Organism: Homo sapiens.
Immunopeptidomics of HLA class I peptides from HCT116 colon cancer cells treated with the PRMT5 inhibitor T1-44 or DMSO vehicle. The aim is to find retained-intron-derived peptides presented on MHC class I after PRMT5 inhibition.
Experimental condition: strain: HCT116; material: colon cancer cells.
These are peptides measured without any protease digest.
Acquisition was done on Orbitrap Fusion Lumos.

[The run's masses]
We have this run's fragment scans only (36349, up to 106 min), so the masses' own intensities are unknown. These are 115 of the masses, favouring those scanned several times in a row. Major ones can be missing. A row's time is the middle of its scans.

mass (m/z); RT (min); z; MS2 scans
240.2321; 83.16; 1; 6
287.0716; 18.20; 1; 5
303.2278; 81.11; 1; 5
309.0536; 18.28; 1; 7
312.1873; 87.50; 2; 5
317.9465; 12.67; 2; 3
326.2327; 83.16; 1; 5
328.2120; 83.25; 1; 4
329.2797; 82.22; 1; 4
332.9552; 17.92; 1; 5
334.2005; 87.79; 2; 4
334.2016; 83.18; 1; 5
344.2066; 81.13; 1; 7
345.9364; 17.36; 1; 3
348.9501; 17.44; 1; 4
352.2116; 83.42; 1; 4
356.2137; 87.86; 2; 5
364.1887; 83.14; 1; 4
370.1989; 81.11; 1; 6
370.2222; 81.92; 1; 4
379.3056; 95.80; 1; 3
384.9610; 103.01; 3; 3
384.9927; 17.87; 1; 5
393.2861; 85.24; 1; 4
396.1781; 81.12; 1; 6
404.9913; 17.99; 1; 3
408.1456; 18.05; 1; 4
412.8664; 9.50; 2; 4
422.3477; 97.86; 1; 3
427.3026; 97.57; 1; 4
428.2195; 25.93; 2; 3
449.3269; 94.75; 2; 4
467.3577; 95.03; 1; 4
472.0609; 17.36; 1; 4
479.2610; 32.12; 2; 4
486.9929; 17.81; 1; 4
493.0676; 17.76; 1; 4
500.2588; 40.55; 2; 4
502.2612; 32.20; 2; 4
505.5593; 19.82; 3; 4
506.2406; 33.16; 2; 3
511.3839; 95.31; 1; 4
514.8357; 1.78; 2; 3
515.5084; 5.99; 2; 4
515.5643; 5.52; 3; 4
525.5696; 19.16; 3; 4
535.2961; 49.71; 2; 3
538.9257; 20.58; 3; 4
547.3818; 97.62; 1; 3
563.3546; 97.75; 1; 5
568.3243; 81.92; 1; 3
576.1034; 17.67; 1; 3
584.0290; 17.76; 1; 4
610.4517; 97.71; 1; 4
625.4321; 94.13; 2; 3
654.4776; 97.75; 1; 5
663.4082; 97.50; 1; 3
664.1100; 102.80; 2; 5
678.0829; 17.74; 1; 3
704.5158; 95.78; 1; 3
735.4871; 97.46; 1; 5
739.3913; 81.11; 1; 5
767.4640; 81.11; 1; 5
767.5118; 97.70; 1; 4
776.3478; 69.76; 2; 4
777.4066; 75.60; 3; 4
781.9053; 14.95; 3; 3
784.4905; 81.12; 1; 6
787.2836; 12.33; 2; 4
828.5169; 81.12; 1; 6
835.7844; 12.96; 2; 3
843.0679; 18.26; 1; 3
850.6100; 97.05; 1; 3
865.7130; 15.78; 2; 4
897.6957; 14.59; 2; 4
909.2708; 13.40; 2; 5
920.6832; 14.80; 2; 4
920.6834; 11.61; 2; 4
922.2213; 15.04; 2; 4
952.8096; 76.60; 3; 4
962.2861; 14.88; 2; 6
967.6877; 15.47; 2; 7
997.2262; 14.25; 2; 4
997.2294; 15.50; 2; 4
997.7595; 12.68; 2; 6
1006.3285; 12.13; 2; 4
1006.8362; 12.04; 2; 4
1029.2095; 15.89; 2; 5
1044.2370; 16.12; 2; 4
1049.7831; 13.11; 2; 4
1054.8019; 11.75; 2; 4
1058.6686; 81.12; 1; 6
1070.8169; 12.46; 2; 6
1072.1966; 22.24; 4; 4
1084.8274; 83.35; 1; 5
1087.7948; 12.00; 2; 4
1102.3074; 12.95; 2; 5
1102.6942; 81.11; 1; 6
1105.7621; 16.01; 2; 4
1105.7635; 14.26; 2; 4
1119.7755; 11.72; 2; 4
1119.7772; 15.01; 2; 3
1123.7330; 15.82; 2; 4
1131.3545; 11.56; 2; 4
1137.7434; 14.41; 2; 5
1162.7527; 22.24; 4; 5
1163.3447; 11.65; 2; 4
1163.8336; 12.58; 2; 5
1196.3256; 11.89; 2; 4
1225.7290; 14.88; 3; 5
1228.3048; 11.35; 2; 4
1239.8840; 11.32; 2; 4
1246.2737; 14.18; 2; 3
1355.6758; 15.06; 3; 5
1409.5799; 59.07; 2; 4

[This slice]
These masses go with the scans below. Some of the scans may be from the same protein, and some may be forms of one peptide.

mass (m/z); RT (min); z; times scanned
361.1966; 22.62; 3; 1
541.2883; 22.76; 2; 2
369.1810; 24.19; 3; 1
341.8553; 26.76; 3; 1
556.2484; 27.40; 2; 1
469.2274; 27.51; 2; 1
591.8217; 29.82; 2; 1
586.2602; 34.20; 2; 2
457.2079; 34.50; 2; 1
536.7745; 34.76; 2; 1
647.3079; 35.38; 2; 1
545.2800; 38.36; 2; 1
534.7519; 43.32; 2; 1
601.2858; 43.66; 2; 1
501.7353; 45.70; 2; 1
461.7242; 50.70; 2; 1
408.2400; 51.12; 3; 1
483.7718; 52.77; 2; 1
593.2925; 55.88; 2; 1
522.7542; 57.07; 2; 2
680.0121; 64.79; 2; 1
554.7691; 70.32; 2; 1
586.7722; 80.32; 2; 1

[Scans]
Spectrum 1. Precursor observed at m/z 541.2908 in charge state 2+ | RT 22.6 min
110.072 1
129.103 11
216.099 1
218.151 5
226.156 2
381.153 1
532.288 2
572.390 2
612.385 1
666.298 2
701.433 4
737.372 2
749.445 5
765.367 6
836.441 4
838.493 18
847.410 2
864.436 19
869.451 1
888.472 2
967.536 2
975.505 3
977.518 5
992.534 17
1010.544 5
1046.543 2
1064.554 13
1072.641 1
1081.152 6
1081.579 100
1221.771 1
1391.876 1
Best match: NEHERVVKA
Match probability: 99%
Protein: Catenin delta-1 (CTNND1, O60716)
Peak identities: 110.07 immonium H, 216.10 a2, 218.15 y2, 381.15 b3, 532.29 p-H2O++, 572.39 y5, 666.30 b5, 701.43 y6, 737.37 a6, 765.37 b6, 836.44 a7, 838.49 y7, 847.41 b7-NH3, 864.44 b7, 967.54 y8, 975.51 b8-NH3, 992.53 b8, 1081.58 p

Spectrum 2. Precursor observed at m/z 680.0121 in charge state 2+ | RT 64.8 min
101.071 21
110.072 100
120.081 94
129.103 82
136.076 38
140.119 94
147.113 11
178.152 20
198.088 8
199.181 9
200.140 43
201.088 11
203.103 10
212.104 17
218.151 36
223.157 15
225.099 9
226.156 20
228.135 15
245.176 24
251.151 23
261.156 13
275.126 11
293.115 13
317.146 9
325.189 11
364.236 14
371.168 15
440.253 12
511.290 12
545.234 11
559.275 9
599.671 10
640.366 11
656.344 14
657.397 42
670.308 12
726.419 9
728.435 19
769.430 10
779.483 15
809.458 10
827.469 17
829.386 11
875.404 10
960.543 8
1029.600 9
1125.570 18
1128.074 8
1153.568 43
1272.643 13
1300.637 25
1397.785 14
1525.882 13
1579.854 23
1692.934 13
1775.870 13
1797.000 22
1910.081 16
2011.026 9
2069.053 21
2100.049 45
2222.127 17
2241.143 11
Best match: unidentified

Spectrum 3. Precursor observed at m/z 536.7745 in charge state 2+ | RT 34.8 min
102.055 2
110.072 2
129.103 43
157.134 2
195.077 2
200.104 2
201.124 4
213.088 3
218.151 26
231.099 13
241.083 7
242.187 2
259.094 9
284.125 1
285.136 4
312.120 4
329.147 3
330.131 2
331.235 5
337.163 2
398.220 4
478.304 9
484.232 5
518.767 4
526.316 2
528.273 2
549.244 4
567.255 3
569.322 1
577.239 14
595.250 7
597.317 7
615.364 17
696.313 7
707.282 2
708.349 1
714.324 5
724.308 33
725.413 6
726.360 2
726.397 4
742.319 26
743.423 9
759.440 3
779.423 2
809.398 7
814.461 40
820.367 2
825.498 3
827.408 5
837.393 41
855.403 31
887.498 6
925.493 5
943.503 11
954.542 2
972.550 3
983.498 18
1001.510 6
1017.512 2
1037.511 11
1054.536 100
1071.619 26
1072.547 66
Best match: EEAQHFIKA
Match probability: 99%
Protein: AP-4 complex accessory subunit Tepsin (TEPSIN, Q96N21)
Peak identities: 102.06 a1, 110.07 immonium H, 200.10 internal-AQ, 201.12 y2-NH3, 218.15 y2, 231.10 a2, 241.08 b2-H2O, 242.19 internal-IK, 259.09 b2, 285.14 internal-HF, 312.12 b3-H2O, 329.15 internal-EAQ, 330.13 b3, 331.24 y3, 337.16 internal-AQH, 398.22 internal-HFI, 478.30 y4, 484.23 internal-AQHF, 526.32 internal-HFIK, 567.26 a5, 577.24 b5-H2O, 595.25 b5, 615.36 y5, 714.32 a6, 724.31 b6-H2O, 726.40 y6-NH3, 742.32 b6, 743.42 y6, 814.46 y7, 827.41 a7, 837.39 b7-H2O, 855.40 b7, 925.49 y8-H2O, 943.50 y8, 983.50 b8, 1072.55 p
Probably mixed in: ALQKRLDEV/2 at m/z 536.31, with 759.44 y6, 825.50 b7, 887.50 y7, 954.54 b8

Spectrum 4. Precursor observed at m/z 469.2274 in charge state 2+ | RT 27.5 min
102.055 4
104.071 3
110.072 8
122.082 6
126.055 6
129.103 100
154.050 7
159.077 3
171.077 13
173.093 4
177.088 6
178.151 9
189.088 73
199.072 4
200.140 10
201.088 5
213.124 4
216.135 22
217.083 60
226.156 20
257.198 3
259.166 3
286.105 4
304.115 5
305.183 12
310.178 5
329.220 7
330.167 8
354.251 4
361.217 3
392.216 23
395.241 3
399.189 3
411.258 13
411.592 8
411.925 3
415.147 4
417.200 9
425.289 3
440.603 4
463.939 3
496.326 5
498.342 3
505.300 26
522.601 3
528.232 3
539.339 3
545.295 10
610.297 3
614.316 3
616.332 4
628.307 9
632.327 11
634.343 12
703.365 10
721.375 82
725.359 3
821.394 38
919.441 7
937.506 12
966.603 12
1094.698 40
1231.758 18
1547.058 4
Best match: SESELSKSA
Match probability: 99%
Protein: Centrosomal protein of 170 kDa (CEP170, Q5SW79)
Peak identities: 102.06 immonium E, 159.08 y2-H2O, 177.09 y2, 189.09 a2, 199.07 b2-H2O, 216.14 internal-SK, 217.08 b2, 286.11 b3-H2O, 304.12 b3, 305.18 y3, 329.22 internal-LSK, 330.17 internal-SEL, 392.22 y4, 415.15 b4-H2O, 417.20 y8-NH3++, 505.30 y5, 528.23 b5-H2O, 616.33 y6-H2O, 634.34 y6, 703.37 y7-H2O, 721.38 y7

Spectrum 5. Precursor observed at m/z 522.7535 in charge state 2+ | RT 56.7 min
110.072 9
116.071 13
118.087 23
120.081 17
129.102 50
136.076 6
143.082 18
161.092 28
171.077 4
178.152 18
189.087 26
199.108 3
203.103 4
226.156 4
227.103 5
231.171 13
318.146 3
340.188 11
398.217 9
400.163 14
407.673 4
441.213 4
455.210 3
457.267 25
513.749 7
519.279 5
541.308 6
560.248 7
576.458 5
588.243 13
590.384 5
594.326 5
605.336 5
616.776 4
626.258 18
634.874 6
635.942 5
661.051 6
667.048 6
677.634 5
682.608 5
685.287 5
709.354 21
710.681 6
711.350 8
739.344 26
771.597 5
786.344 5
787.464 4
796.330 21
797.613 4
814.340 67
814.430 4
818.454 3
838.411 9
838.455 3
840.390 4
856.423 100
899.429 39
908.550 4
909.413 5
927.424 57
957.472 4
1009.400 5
Best match: STFDHPELV
Match probability: 99%
Protein: T-complex protein 1 subunit beta (CCT2, P78371)
Peak identities: 110.07 immonium H, 118.09 y1, 120.08 immonium F, 161.09 a2, 171.08 b2-H2O, 189.09 b2, 199.11 internal-PE-CO, 227.10 internal-PE, 231.17 y2, 318.15 b3-H2O, 340.19 internal-PEL, 400.16 internal-FDH, 407.67 b7++, 455.21 b8-H2O++, 457.27 y4, 513.75 p-H2O++, 560.25 a5, 588.24 b5, 594.33 y5, 709.35 y6, 786.34 a7, 796.33 b7-H2O, 814.34 b7, 838.41 y7-H2O, 856.42 y7, 899.43 a8, 909.41 b8-H2O, 927.42 b8, 957.47 y8

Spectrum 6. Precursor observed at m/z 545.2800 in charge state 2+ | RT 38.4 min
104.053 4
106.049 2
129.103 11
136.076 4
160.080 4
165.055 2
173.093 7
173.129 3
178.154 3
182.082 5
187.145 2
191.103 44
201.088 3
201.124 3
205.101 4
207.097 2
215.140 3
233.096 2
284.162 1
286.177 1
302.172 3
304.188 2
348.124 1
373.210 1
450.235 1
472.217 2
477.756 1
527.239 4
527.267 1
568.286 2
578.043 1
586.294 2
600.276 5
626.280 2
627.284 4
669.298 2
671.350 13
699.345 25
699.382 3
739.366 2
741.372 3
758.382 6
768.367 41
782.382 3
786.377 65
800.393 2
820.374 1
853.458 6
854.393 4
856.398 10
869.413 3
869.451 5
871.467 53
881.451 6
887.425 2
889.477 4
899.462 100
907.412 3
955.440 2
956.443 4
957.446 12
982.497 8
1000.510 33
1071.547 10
Best match: AEDRQVSITA
Match probability: 99%
Protein: Clustered mitochondria protein homolog (CLUH, O75153)
Peak identities: 173.09 a2, 173.13 internal-SI-CO, 187.15 internal-IT-CO, 191.10 y2, 201.09 b2, 201.12 internal-SI, 215.14 internal-IT, 284.16 internal-SIT-H2O, 286.18 y3-H2O, 302.17 internal-SIT, 304.19 y3, 373.21 y4-H2O, 450.24 b8++, 472.22 b4, 600.28 b5, 671.35 a6, 699.35 b6, 758.38 a7, 768.37 b7-H2O, 786.38 b7, 871.47 y8-H2O, 881.45 b8-H2O, 889.48 y8, 899.46 b8, 982.50 b9-H2O, 1000.51 b9

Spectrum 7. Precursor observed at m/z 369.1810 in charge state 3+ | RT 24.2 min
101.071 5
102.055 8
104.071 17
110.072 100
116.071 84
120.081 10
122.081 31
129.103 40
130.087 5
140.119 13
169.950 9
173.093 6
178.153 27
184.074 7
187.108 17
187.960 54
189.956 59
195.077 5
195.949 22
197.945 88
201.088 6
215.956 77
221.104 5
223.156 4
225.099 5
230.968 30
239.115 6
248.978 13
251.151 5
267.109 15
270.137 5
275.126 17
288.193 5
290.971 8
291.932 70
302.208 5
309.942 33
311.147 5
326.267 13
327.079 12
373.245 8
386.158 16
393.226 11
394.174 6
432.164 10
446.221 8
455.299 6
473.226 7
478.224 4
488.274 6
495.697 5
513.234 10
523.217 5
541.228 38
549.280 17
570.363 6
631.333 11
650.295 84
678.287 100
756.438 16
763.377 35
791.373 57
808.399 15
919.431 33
Best match: HEHHHLQAP
Match probability: 99%
Protein: C1GALT1-specific chaperone 1 (C1GALT1C1, Q96EU7)
Peak identities: 101.07 immonium Q, 102.06 immonium E, 110.07 immonium H, 116.07 y1, 187.11 y2, 239.12 a2, 267.11 b2, 386.16 b3-H2O, 513.23 a4, 523.22 b4-H2O, 541.23 b4, 650.30 a5, 678.29 b5, 763.38 a6, 791.37 b6, 919.43 b7

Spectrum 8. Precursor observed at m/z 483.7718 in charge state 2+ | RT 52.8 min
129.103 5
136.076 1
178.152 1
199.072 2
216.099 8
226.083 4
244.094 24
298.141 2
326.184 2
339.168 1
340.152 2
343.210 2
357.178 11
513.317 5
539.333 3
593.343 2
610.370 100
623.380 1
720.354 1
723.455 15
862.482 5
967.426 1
Best match: NELPGLPRA
Match probability: 99%
Protein: DNA-directed RNA polymerase II subunit RPB1 (POLR2A, P24928)
Peak identities: 216.10 a2, 226.08 b2-H2O, 244.09 b2, 326.18 y3-NH3, 339.17 b3-H2O, 340.15 b3-NH3, 343.21 y3, 357.18 b3, 513.32 y5, 593.34 y6-NH3, 610.37 y6, 723.46 y7

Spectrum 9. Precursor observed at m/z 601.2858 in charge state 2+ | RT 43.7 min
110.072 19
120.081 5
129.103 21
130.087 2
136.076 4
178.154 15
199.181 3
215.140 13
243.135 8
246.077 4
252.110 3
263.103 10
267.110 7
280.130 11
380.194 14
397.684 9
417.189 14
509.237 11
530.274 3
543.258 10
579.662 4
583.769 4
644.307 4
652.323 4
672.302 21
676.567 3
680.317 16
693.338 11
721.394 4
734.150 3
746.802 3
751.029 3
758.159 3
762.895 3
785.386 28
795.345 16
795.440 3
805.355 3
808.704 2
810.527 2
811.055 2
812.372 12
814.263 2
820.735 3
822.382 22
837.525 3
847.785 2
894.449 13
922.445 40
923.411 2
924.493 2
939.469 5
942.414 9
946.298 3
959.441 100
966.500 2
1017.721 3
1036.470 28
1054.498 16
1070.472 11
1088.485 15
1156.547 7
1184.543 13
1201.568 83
Best match: LEHEYIHNF
Match probability: 99%
Protein: Microtubule-associated protein RP/EB family member 2 (MAPRE2, Q15555) (or a close relative)
Peak identities: 110.07 immonium H, 120.08 immonium F, 136.08 immonium Y, 215.14 a2, 243.14 b2, 252.11 internal-HN, 263.10 y2-NH3, 267.11 internal-EH, 280.13 y2, 380.19 b3, 417.19 y3, 509.24 b4, 530.27 y4, 543.26 internal-HEYI, 644.31 a5, 672.30 b5, 693.34 y5, 785.39 b6, 805.36 y6-NH3, 822.38 y6, 894.45 a7, 922.45 b7, 942.41 y7-NH3, 959.44 y7, 1070.47 y8-H2O, 1088.49 y8, 1201.57 p

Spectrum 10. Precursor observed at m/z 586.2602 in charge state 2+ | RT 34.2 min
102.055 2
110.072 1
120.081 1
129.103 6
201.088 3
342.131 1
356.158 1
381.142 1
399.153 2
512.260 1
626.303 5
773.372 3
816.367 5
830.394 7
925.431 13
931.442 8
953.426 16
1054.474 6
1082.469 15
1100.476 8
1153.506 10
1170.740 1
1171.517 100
Best match: (-17.03)-QETGFNRHEA
Match probability: 99%
Protein: E3 ubiquitin-protein ligase Praja-2 (PJA2, O43164)
Peak identities: 102.06 immonium E, 110.07 immonium H, 120.08 immonium F, 201.09 y2-H2O, 342.13 b3, 356.16 y3, 381.14 b4-H2O, 399.15 b4, 512.26 y4, 626.30 y5, 773.37 y6, 816.37 b7, 830.39 y7, 925.43 a8, 931.44 y8, 953.43 b8, 1054.47 a9, 1082.47 b9, 1171.52 p

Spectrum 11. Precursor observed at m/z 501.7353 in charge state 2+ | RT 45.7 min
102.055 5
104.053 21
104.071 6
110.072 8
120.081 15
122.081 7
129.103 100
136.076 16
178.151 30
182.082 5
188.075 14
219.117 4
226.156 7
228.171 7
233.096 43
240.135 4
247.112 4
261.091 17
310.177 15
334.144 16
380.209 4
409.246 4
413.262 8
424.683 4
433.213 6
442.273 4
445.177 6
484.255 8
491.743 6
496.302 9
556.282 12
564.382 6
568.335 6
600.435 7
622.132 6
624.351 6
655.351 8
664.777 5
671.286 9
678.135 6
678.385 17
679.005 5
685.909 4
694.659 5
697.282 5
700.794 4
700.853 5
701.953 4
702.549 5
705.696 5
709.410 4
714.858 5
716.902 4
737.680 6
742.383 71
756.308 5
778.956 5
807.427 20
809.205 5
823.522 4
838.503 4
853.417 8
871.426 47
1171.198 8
Best match: MESVM(+15.99)VKY
Match probability: 99%
Protein: DNA-directed RNA polymerase II subunit RPB1 (POLR2A, P24928)
Peak identities: 102.06 immonium E, 104.05 immonium M, 136.08 immonium Y, 182.08 y1, 233.10 a2, 261.09 b2, 310.18 y2, 334.14 internal-SVM(+15.99), 409.25 y3, 433.21 internal-SVM(+15.99)V, 556.28 y4, 655.35 y5, 678.39 y6-CH4SO, 742.38 y6, 807.43 y7-CH4SO, 853.42 y7-H2O, 871.43 y7

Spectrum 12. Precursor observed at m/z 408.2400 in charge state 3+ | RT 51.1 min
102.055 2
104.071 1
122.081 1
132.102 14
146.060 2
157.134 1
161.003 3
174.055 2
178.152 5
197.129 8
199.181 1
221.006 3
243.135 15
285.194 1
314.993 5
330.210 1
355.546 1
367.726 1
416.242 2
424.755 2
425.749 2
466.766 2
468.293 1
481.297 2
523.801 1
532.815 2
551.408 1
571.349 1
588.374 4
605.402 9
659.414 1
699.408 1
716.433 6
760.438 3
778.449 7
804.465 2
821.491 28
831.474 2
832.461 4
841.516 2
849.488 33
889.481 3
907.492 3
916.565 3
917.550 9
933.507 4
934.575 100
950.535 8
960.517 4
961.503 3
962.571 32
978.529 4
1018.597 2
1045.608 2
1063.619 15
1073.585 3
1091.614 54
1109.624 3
Best match: not identified

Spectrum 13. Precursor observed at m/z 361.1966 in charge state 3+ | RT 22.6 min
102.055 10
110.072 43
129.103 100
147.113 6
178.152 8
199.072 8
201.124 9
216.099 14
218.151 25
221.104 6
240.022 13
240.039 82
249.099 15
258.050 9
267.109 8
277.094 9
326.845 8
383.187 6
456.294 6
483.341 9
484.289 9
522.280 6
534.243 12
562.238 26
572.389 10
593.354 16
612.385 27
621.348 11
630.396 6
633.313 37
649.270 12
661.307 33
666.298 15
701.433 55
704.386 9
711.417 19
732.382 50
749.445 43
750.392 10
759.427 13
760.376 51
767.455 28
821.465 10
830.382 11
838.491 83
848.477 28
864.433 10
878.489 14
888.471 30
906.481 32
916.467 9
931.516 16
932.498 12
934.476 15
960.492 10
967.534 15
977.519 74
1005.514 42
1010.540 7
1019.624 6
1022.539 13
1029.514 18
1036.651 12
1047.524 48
The same neutral mass as scan 1, at another charge and at about the same time. The peaks in common include scan 1's b5, b7, y2, y5, y6, y7 and y8.
Best match: NEHERVVKA
Match probability: 99%
Protein: Catenin delta-1 (CTNND1, O60716)
Peak identities: 102.06 immonium E, 110.07 immonium H, 201.12 y2-NH3, 216.10 a2, 218.15 y2, 383.19 b6++, 483.34 internal-RVVK, 484.29 internal-ERVV, 522.28 internal-HERV, 572.39 y5, 649.27 b5-NH3, 666.30 b5, 701.43 y6, 821.47 y7-NH3, 838.49 y7, 864.43 b7, 967.53 y8

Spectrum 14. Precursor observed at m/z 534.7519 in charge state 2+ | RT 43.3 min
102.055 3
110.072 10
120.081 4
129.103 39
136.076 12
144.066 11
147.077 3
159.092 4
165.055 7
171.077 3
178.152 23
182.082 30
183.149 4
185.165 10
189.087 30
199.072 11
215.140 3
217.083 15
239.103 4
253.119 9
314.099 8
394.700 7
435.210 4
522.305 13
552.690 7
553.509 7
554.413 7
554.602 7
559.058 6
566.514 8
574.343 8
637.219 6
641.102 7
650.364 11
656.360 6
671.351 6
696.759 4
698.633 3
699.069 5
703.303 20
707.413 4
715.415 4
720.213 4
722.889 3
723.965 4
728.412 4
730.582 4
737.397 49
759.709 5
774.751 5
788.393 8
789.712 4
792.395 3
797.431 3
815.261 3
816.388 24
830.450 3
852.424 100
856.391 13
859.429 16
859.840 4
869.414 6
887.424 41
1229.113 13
Best match: DTDSQRLAY
Match probability: 99%
Protein: Transcription factor E2F1 (E2F1, Q01094)
Peak identities: 136.08 immonium Y, 182.08 y1, 189.09 a2, 199.07 b2-H2O, 217.08 b2, 253.12 y2, 314.10 b3-H2O, 435.21 b8-H2O++, 522.31 y4, 650.36 y5, 703.30 b6, 737.40 y6, 788.39 a7, 816.39 b7, 852.42 y7, 859.43 a8, 869.41 b8-H2O, 887.42 b8

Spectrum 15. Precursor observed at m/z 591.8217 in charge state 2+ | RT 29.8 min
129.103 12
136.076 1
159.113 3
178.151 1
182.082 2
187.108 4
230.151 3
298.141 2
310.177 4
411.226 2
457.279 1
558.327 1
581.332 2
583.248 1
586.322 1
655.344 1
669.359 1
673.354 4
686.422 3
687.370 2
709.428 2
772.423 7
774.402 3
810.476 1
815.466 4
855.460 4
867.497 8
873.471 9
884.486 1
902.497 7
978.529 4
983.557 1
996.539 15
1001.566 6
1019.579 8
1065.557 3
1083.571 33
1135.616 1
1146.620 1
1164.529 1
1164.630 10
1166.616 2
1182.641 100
Best match: VSEGTKAVTKY
Match probability: 99%
Protein: Histone H2B type 1-J (H2BC11, P06899) (or a close relative)
Peak identities: 136.08 immonium Y, 159.11 a2, 182.08 y1, 187.11 b2, 230.15 internal-TK, 298.14 b3-H2O, 310.18 y2, 411.23 y3, 581.33 y5, 655.34 b7-H2O, 673.35 b7, 709.43 y6, 772.42 b8, 810.48 y7, 855.46 b9-H2O, 867.50 y8, 873.47 b9, 978.53 y9-H2O, 983.56 b10-H2O, 996.54 y9, 1001.57 b10, 1065.56 y10-H2O, 1083.57 y10, 1182.64 p

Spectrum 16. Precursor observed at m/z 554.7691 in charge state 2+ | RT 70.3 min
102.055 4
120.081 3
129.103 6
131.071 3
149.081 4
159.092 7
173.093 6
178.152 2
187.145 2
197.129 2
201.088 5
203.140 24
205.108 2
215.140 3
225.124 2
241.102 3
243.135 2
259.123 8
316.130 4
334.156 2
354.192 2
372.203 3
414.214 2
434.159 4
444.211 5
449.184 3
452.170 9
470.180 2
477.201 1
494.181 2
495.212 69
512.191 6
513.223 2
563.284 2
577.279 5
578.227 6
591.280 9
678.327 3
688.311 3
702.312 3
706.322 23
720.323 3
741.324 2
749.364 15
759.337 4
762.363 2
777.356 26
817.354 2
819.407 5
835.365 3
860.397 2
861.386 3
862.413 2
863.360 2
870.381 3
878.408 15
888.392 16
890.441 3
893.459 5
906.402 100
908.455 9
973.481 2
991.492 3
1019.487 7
Best match: AEKDFWELA
Match probability: 99%
Protein: DNA-dependent protein kinase catalytic subunit (PRKDC, P78527)
Peak identities: 102.06 immonium E, 120.08 immonium F, 159.09 immonium W, 173.09 a2, 201.09 b2, 203.14 y2, 215.14 internal-EL-CO, 225.12 internal-EL-H2O, 243.14 internal-EL, 316.13 internal-WE, 334.16 internal-FW, 444.21 b4, 449.18 internal-DFW, 563.28 a5, 577.28 internal-KDFW, 578.23 internal-DFWE, 591.28 b5, 749.36 a6, 777.36 b6, 878.41 a7, 888.39 b7-H2O, 890.44 y7-H2O, 906.40 b7, 908.46 y7, 991.49 a8, 1019.49 b8

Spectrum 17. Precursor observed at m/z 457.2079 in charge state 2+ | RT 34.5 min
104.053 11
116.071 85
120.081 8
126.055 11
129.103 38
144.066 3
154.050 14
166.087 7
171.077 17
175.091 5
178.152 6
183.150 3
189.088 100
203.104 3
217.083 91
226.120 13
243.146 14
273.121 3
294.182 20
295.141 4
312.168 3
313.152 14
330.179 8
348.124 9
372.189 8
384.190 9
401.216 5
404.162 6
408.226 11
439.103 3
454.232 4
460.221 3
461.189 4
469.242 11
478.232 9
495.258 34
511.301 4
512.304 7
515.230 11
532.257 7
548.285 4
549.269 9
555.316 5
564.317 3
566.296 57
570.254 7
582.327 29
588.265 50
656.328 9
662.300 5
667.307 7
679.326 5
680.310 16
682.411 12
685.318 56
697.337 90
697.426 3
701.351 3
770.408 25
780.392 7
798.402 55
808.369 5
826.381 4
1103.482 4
Best match: SEMASNKF
Match probability: 99%
Protein: 3',5'-cyclic-AMP phosphodiesterase 4D (PDE4D, Q08499) (or a close relative)
Peak identities: 104.05 immonium M, 120.08 immonium F, 166.09 y1, 189.09 a2, 217.08 b2, 243.15 internal-NK, 273.12 internal-ASN, 294.18 y2, 312.17 internal-SNK-H2O, 330.18 internal-SNK, 348.12 b3, 401.22 internal-ASNK, 404.16 internal-MASN, 408.23 y3, 478.23 y4-NH3, 495.26 y4, 548.29 y5-H2O, 549.27 y5-NH3, 566.30 y5, 679.33 y6-H2O, 680.31 y6-NH3, 697.34 y6, 808.37 y7-H2O, 826.38 y7

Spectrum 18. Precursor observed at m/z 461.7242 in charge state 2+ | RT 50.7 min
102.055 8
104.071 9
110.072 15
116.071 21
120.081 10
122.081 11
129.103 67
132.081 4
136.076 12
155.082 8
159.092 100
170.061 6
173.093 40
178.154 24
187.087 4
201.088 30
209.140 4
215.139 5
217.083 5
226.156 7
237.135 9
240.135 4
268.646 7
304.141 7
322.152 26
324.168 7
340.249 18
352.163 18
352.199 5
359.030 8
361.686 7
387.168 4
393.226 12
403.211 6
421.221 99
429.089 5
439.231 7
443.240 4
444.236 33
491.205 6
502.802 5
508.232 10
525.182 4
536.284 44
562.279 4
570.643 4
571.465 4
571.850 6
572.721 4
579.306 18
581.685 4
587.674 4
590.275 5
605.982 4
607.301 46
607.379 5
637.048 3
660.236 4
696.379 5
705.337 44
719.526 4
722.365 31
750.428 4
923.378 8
Best match: AEWPSHVP
Match probability: 99%
Protein: Zinc finger ZZ-type and EF-hand domain-containing protein 1 (ZZEF1, O43149)
Peak identities: 102.06 immonium E, 110.07 immonium H, 116.07 y1, 159.09 immonium W, 173.09 a2, 201.09 b2, 209.14 internal-HV-CO, 215.14 y2, 237.14 internal-HV, 268.65 y5++, 304.14 internal-PSH-H2O, 322.15 internal-PSH, 324.17 internal-SHV, 352.20 y3, 361.69 y6++, 387.17 b3, 421.22 y4-H2O, 439.23 y4, 508.23 internal-WPSH, 536.28 y5, 722.37 y6

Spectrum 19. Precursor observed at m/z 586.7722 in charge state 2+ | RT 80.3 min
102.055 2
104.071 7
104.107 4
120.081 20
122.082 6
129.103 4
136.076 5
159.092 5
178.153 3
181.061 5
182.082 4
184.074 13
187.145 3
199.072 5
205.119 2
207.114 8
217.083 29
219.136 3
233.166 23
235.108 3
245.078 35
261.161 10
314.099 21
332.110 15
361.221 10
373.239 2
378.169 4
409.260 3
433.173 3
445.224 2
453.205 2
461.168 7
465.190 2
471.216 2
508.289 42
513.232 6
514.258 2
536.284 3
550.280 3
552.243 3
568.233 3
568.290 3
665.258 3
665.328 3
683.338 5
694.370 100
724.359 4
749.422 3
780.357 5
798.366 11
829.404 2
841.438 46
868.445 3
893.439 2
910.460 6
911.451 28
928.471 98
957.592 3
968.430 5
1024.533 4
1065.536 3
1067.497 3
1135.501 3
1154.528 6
Best match: DESFWFRSV
Match probability: 99%
Protein: OCIA domain-containing protein 1 (OCIAD1, Q9NX40)
Peak identities: 102.06 immonium E, 120.08 immonium F, 159.09 immonium W, 205.12 y2, 207.11 internal-SF-CO, 217.08 a2, 235.11 internal-SF, 245.08 b2, 314.10 b3-H2O, 332.11 b3, 361.22 y3, 461.17 b4-H2O, 508.29 y4, 665.26 b5, 694.37 y5, 841.44 y6, 910.46 y7-H2O, 911.45 y7-NH3, 928.47 y7, 968.43 b7

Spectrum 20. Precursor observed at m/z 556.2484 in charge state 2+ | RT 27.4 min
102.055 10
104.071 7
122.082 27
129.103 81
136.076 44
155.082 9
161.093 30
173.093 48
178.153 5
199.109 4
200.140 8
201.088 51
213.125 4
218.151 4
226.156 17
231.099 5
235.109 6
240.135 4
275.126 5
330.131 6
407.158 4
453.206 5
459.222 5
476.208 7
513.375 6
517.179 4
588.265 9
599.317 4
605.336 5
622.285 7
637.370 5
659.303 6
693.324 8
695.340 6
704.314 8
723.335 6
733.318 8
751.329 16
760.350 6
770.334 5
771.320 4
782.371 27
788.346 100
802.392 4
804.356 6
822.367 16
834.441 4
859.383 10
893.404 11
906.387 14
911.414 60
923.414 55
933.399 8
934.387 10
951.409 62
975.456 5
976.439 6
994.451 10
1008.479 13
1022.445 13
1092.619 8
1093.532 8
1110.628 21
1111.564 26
Best match: AEESKNEYAA
Match probability: 99%
Protein: Cdc42-interacting protein 4 (TRIP10, Q15642)
Peak identities: 102.06 immonium E, 136.08 immonium Y, 161.09 y2, 173.09 a2, 201.09 b2, 235.11 internal-YA, 330.13 b3, 407.16 internal-NEY, 459.22 internal-ESKN, 476.21 b8++, 659.30 b6, 695.34 y6, 760.35 a7, 770.33 b7-H2O, 771.32 b7-NH3, 782.37 y7, 788.35 b7, 893.40 y8-H2O, 911.41 y8, 923.41 a8, 933.40 b8-H2O, 934.39 b8-NH3, 951.41 b8, 994.45 a9, 1022.45 b9

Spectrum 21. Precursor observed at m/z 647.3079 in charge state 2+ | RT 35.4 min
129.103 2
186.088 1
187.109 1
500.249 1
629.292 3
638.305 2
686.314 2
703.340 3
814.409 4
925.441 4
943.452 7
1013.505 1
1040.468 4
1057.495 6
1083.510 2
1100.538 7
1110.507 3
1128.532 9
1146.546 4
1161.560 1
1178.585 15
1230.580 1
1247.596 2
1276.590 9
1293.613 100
Best match: DVREEGKENAF
Match probability: 99%
Protein: Transcription elongation factor SPT6 (SUPT6H, Q7KZ85)
Peak identities: 187.11 a2, 500.25 b4, 629.29 b5, 638.31 p-H2O++, 686.31 b6, 814.41 b7, 925.44 b8-H2O, 943.45 b8, 1040.47 b9-NH3, 1057.50 b9, 1100.54 a10, 1128.53 b10, 1161.56 y10-NH3, 1178.59 y10, 1293.61 p

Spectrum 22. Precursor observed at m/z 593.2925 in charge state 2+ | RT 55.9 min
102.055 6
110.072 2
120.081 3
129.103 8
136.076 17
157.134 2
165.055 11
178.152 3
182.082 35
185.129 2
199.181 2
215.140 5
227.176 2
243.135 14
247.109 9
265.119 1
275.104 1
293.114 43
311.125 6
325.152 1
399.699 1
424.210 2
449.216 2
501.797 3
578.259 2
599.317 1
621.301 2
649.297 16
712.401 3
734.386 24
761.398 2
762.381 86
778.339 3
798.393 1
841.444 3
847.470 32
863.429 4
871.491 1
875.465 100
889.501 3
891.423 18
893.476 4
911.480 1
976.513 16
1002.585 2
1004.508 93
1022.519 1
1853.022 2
Best match: YEREAILEY
Match probability: 99%
Protein: Nitric oxide synthase-interacting protein (NOSIP, Q9Y314)
Peak identities: 102.06 immonium E, 136.08 immonium Y, 157.13 internal-AI-CO, 182.08 y1, 185.13 internal-AI, 199.18 internal-IL-CO, 215.14 internal-LE-CO, 227.18 internal-IL, 243.14 internal-LE, 265.12 a2, 275.10 b2-H2O, 293.11 b2, 311.13 y2, 325.15 b5++, 424.21 y3, 449.22 b3, 578.26 b4, 621.30 a5, 649.30 b5, 734.39 a6, 762.38 b6, 847.47 a7, 875.47 b7, 893.48 y7, 976.51 a8, 1004.51 b8, 1022.52 y8

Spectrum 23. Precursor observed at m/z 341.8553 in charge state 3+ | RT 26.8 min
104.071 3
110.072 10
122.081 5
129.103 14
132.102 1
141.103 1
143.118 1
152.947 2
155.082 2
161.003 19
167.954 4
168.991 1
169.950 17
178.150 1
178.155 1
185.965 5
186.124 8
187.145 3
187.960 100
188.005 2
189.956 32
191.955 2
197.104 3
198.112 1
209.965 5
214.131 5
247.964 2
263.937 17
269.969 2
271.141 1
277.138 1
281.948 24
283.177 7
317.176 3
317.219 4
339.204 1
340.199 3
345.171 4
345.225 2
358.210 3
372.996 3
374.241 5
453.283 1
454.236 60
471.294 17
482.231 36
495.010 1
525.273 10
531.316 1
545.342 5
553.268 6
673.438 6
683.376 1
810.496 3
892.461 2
Best match: GRMHAPGKGL
Match probability: 99%
Protein: Small ribosomal subunit protein uS15 (RPS13, P62277)
Peak identities: 110.07 immonium H, 132.10 y1, 197.10 b2-NH3, 214.13 b2, 277.14 b5++, 283.18 internal-PGK, 317.18 a3, 317.22 y3, 340.20 y7++, 345.17 b3, 374.24 y4, 454.24 a4, 471.29 y5, 482.23 b4, 525.27 a5, 553.27 b5, 892.46 b9

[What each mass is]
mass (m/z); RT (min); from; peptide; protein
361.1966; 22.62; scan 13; NEHERVVKA; CTNND1
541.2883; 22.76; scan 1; NEHERVVKA; CTNND1
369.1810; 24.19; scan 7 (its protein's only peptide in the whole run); HEHHHLQAP; C1GALT1C1 (rests on one peptide)
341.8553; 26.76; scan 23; GRMHAPGKGL; RPS13
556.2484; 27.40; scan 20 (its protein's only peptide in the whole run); AEESKNEYAA; TRIP10 (rests on one peptide)
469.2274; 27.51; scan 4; SESELSKSA; CEP170
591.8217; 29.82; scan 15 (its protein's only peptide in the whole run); VSEGTKAVTKY; H2BC11 (or a close relative) (rests on one peptide)
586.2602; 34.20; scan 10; (-17.03)-QETGFNRHEA; PJA2
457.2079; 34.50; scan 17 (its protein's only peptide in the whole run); SEMASNKF; PDE4D (or a close relative) (rests on one peptide)
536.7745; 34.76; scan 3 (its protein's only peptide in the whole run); EEAQHFIKA; TEPSIN (rests on one peptide)
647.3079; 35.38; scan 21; DVREEGKENAF; SUPT6H
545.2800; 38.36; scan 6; AEDRQVSITA; CLUH
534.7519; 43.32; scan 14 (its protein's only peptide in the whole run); DTDSQRLAY; E2F1 (rests on one peptide)
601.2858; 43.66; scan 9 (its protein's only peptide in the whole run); LEHEYIHNF; MAPRE2 (or a close relative) (rests on one peptide)
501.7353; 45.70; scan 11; MESVM(+15.99)VKY; POLR2A
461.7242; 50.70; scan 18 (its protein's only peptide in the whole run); AEWPSHVP; ZZEF1 (rests on one peptide)
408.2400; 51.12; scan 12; unknown; -
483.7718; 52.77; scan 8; NELPGLPRA; POLR2A
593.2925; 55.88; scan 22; YEREAILEY; NOSIP
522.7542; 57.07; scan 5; STFDHPELV; CCT2
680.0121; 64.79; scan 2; unknown; -
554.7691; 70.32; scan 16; AEKDFWELA; PRKDC
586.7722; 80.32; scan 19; DESFWFRSV; OCIAD1

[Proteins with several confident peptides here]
- Scans 8 and 11: 2 peptides of DNA-directed RNA polymerase II subunit RPB1 (POLR2A, P24928). These scans cover residues 320-328 and 868-875 of its 1970 residues.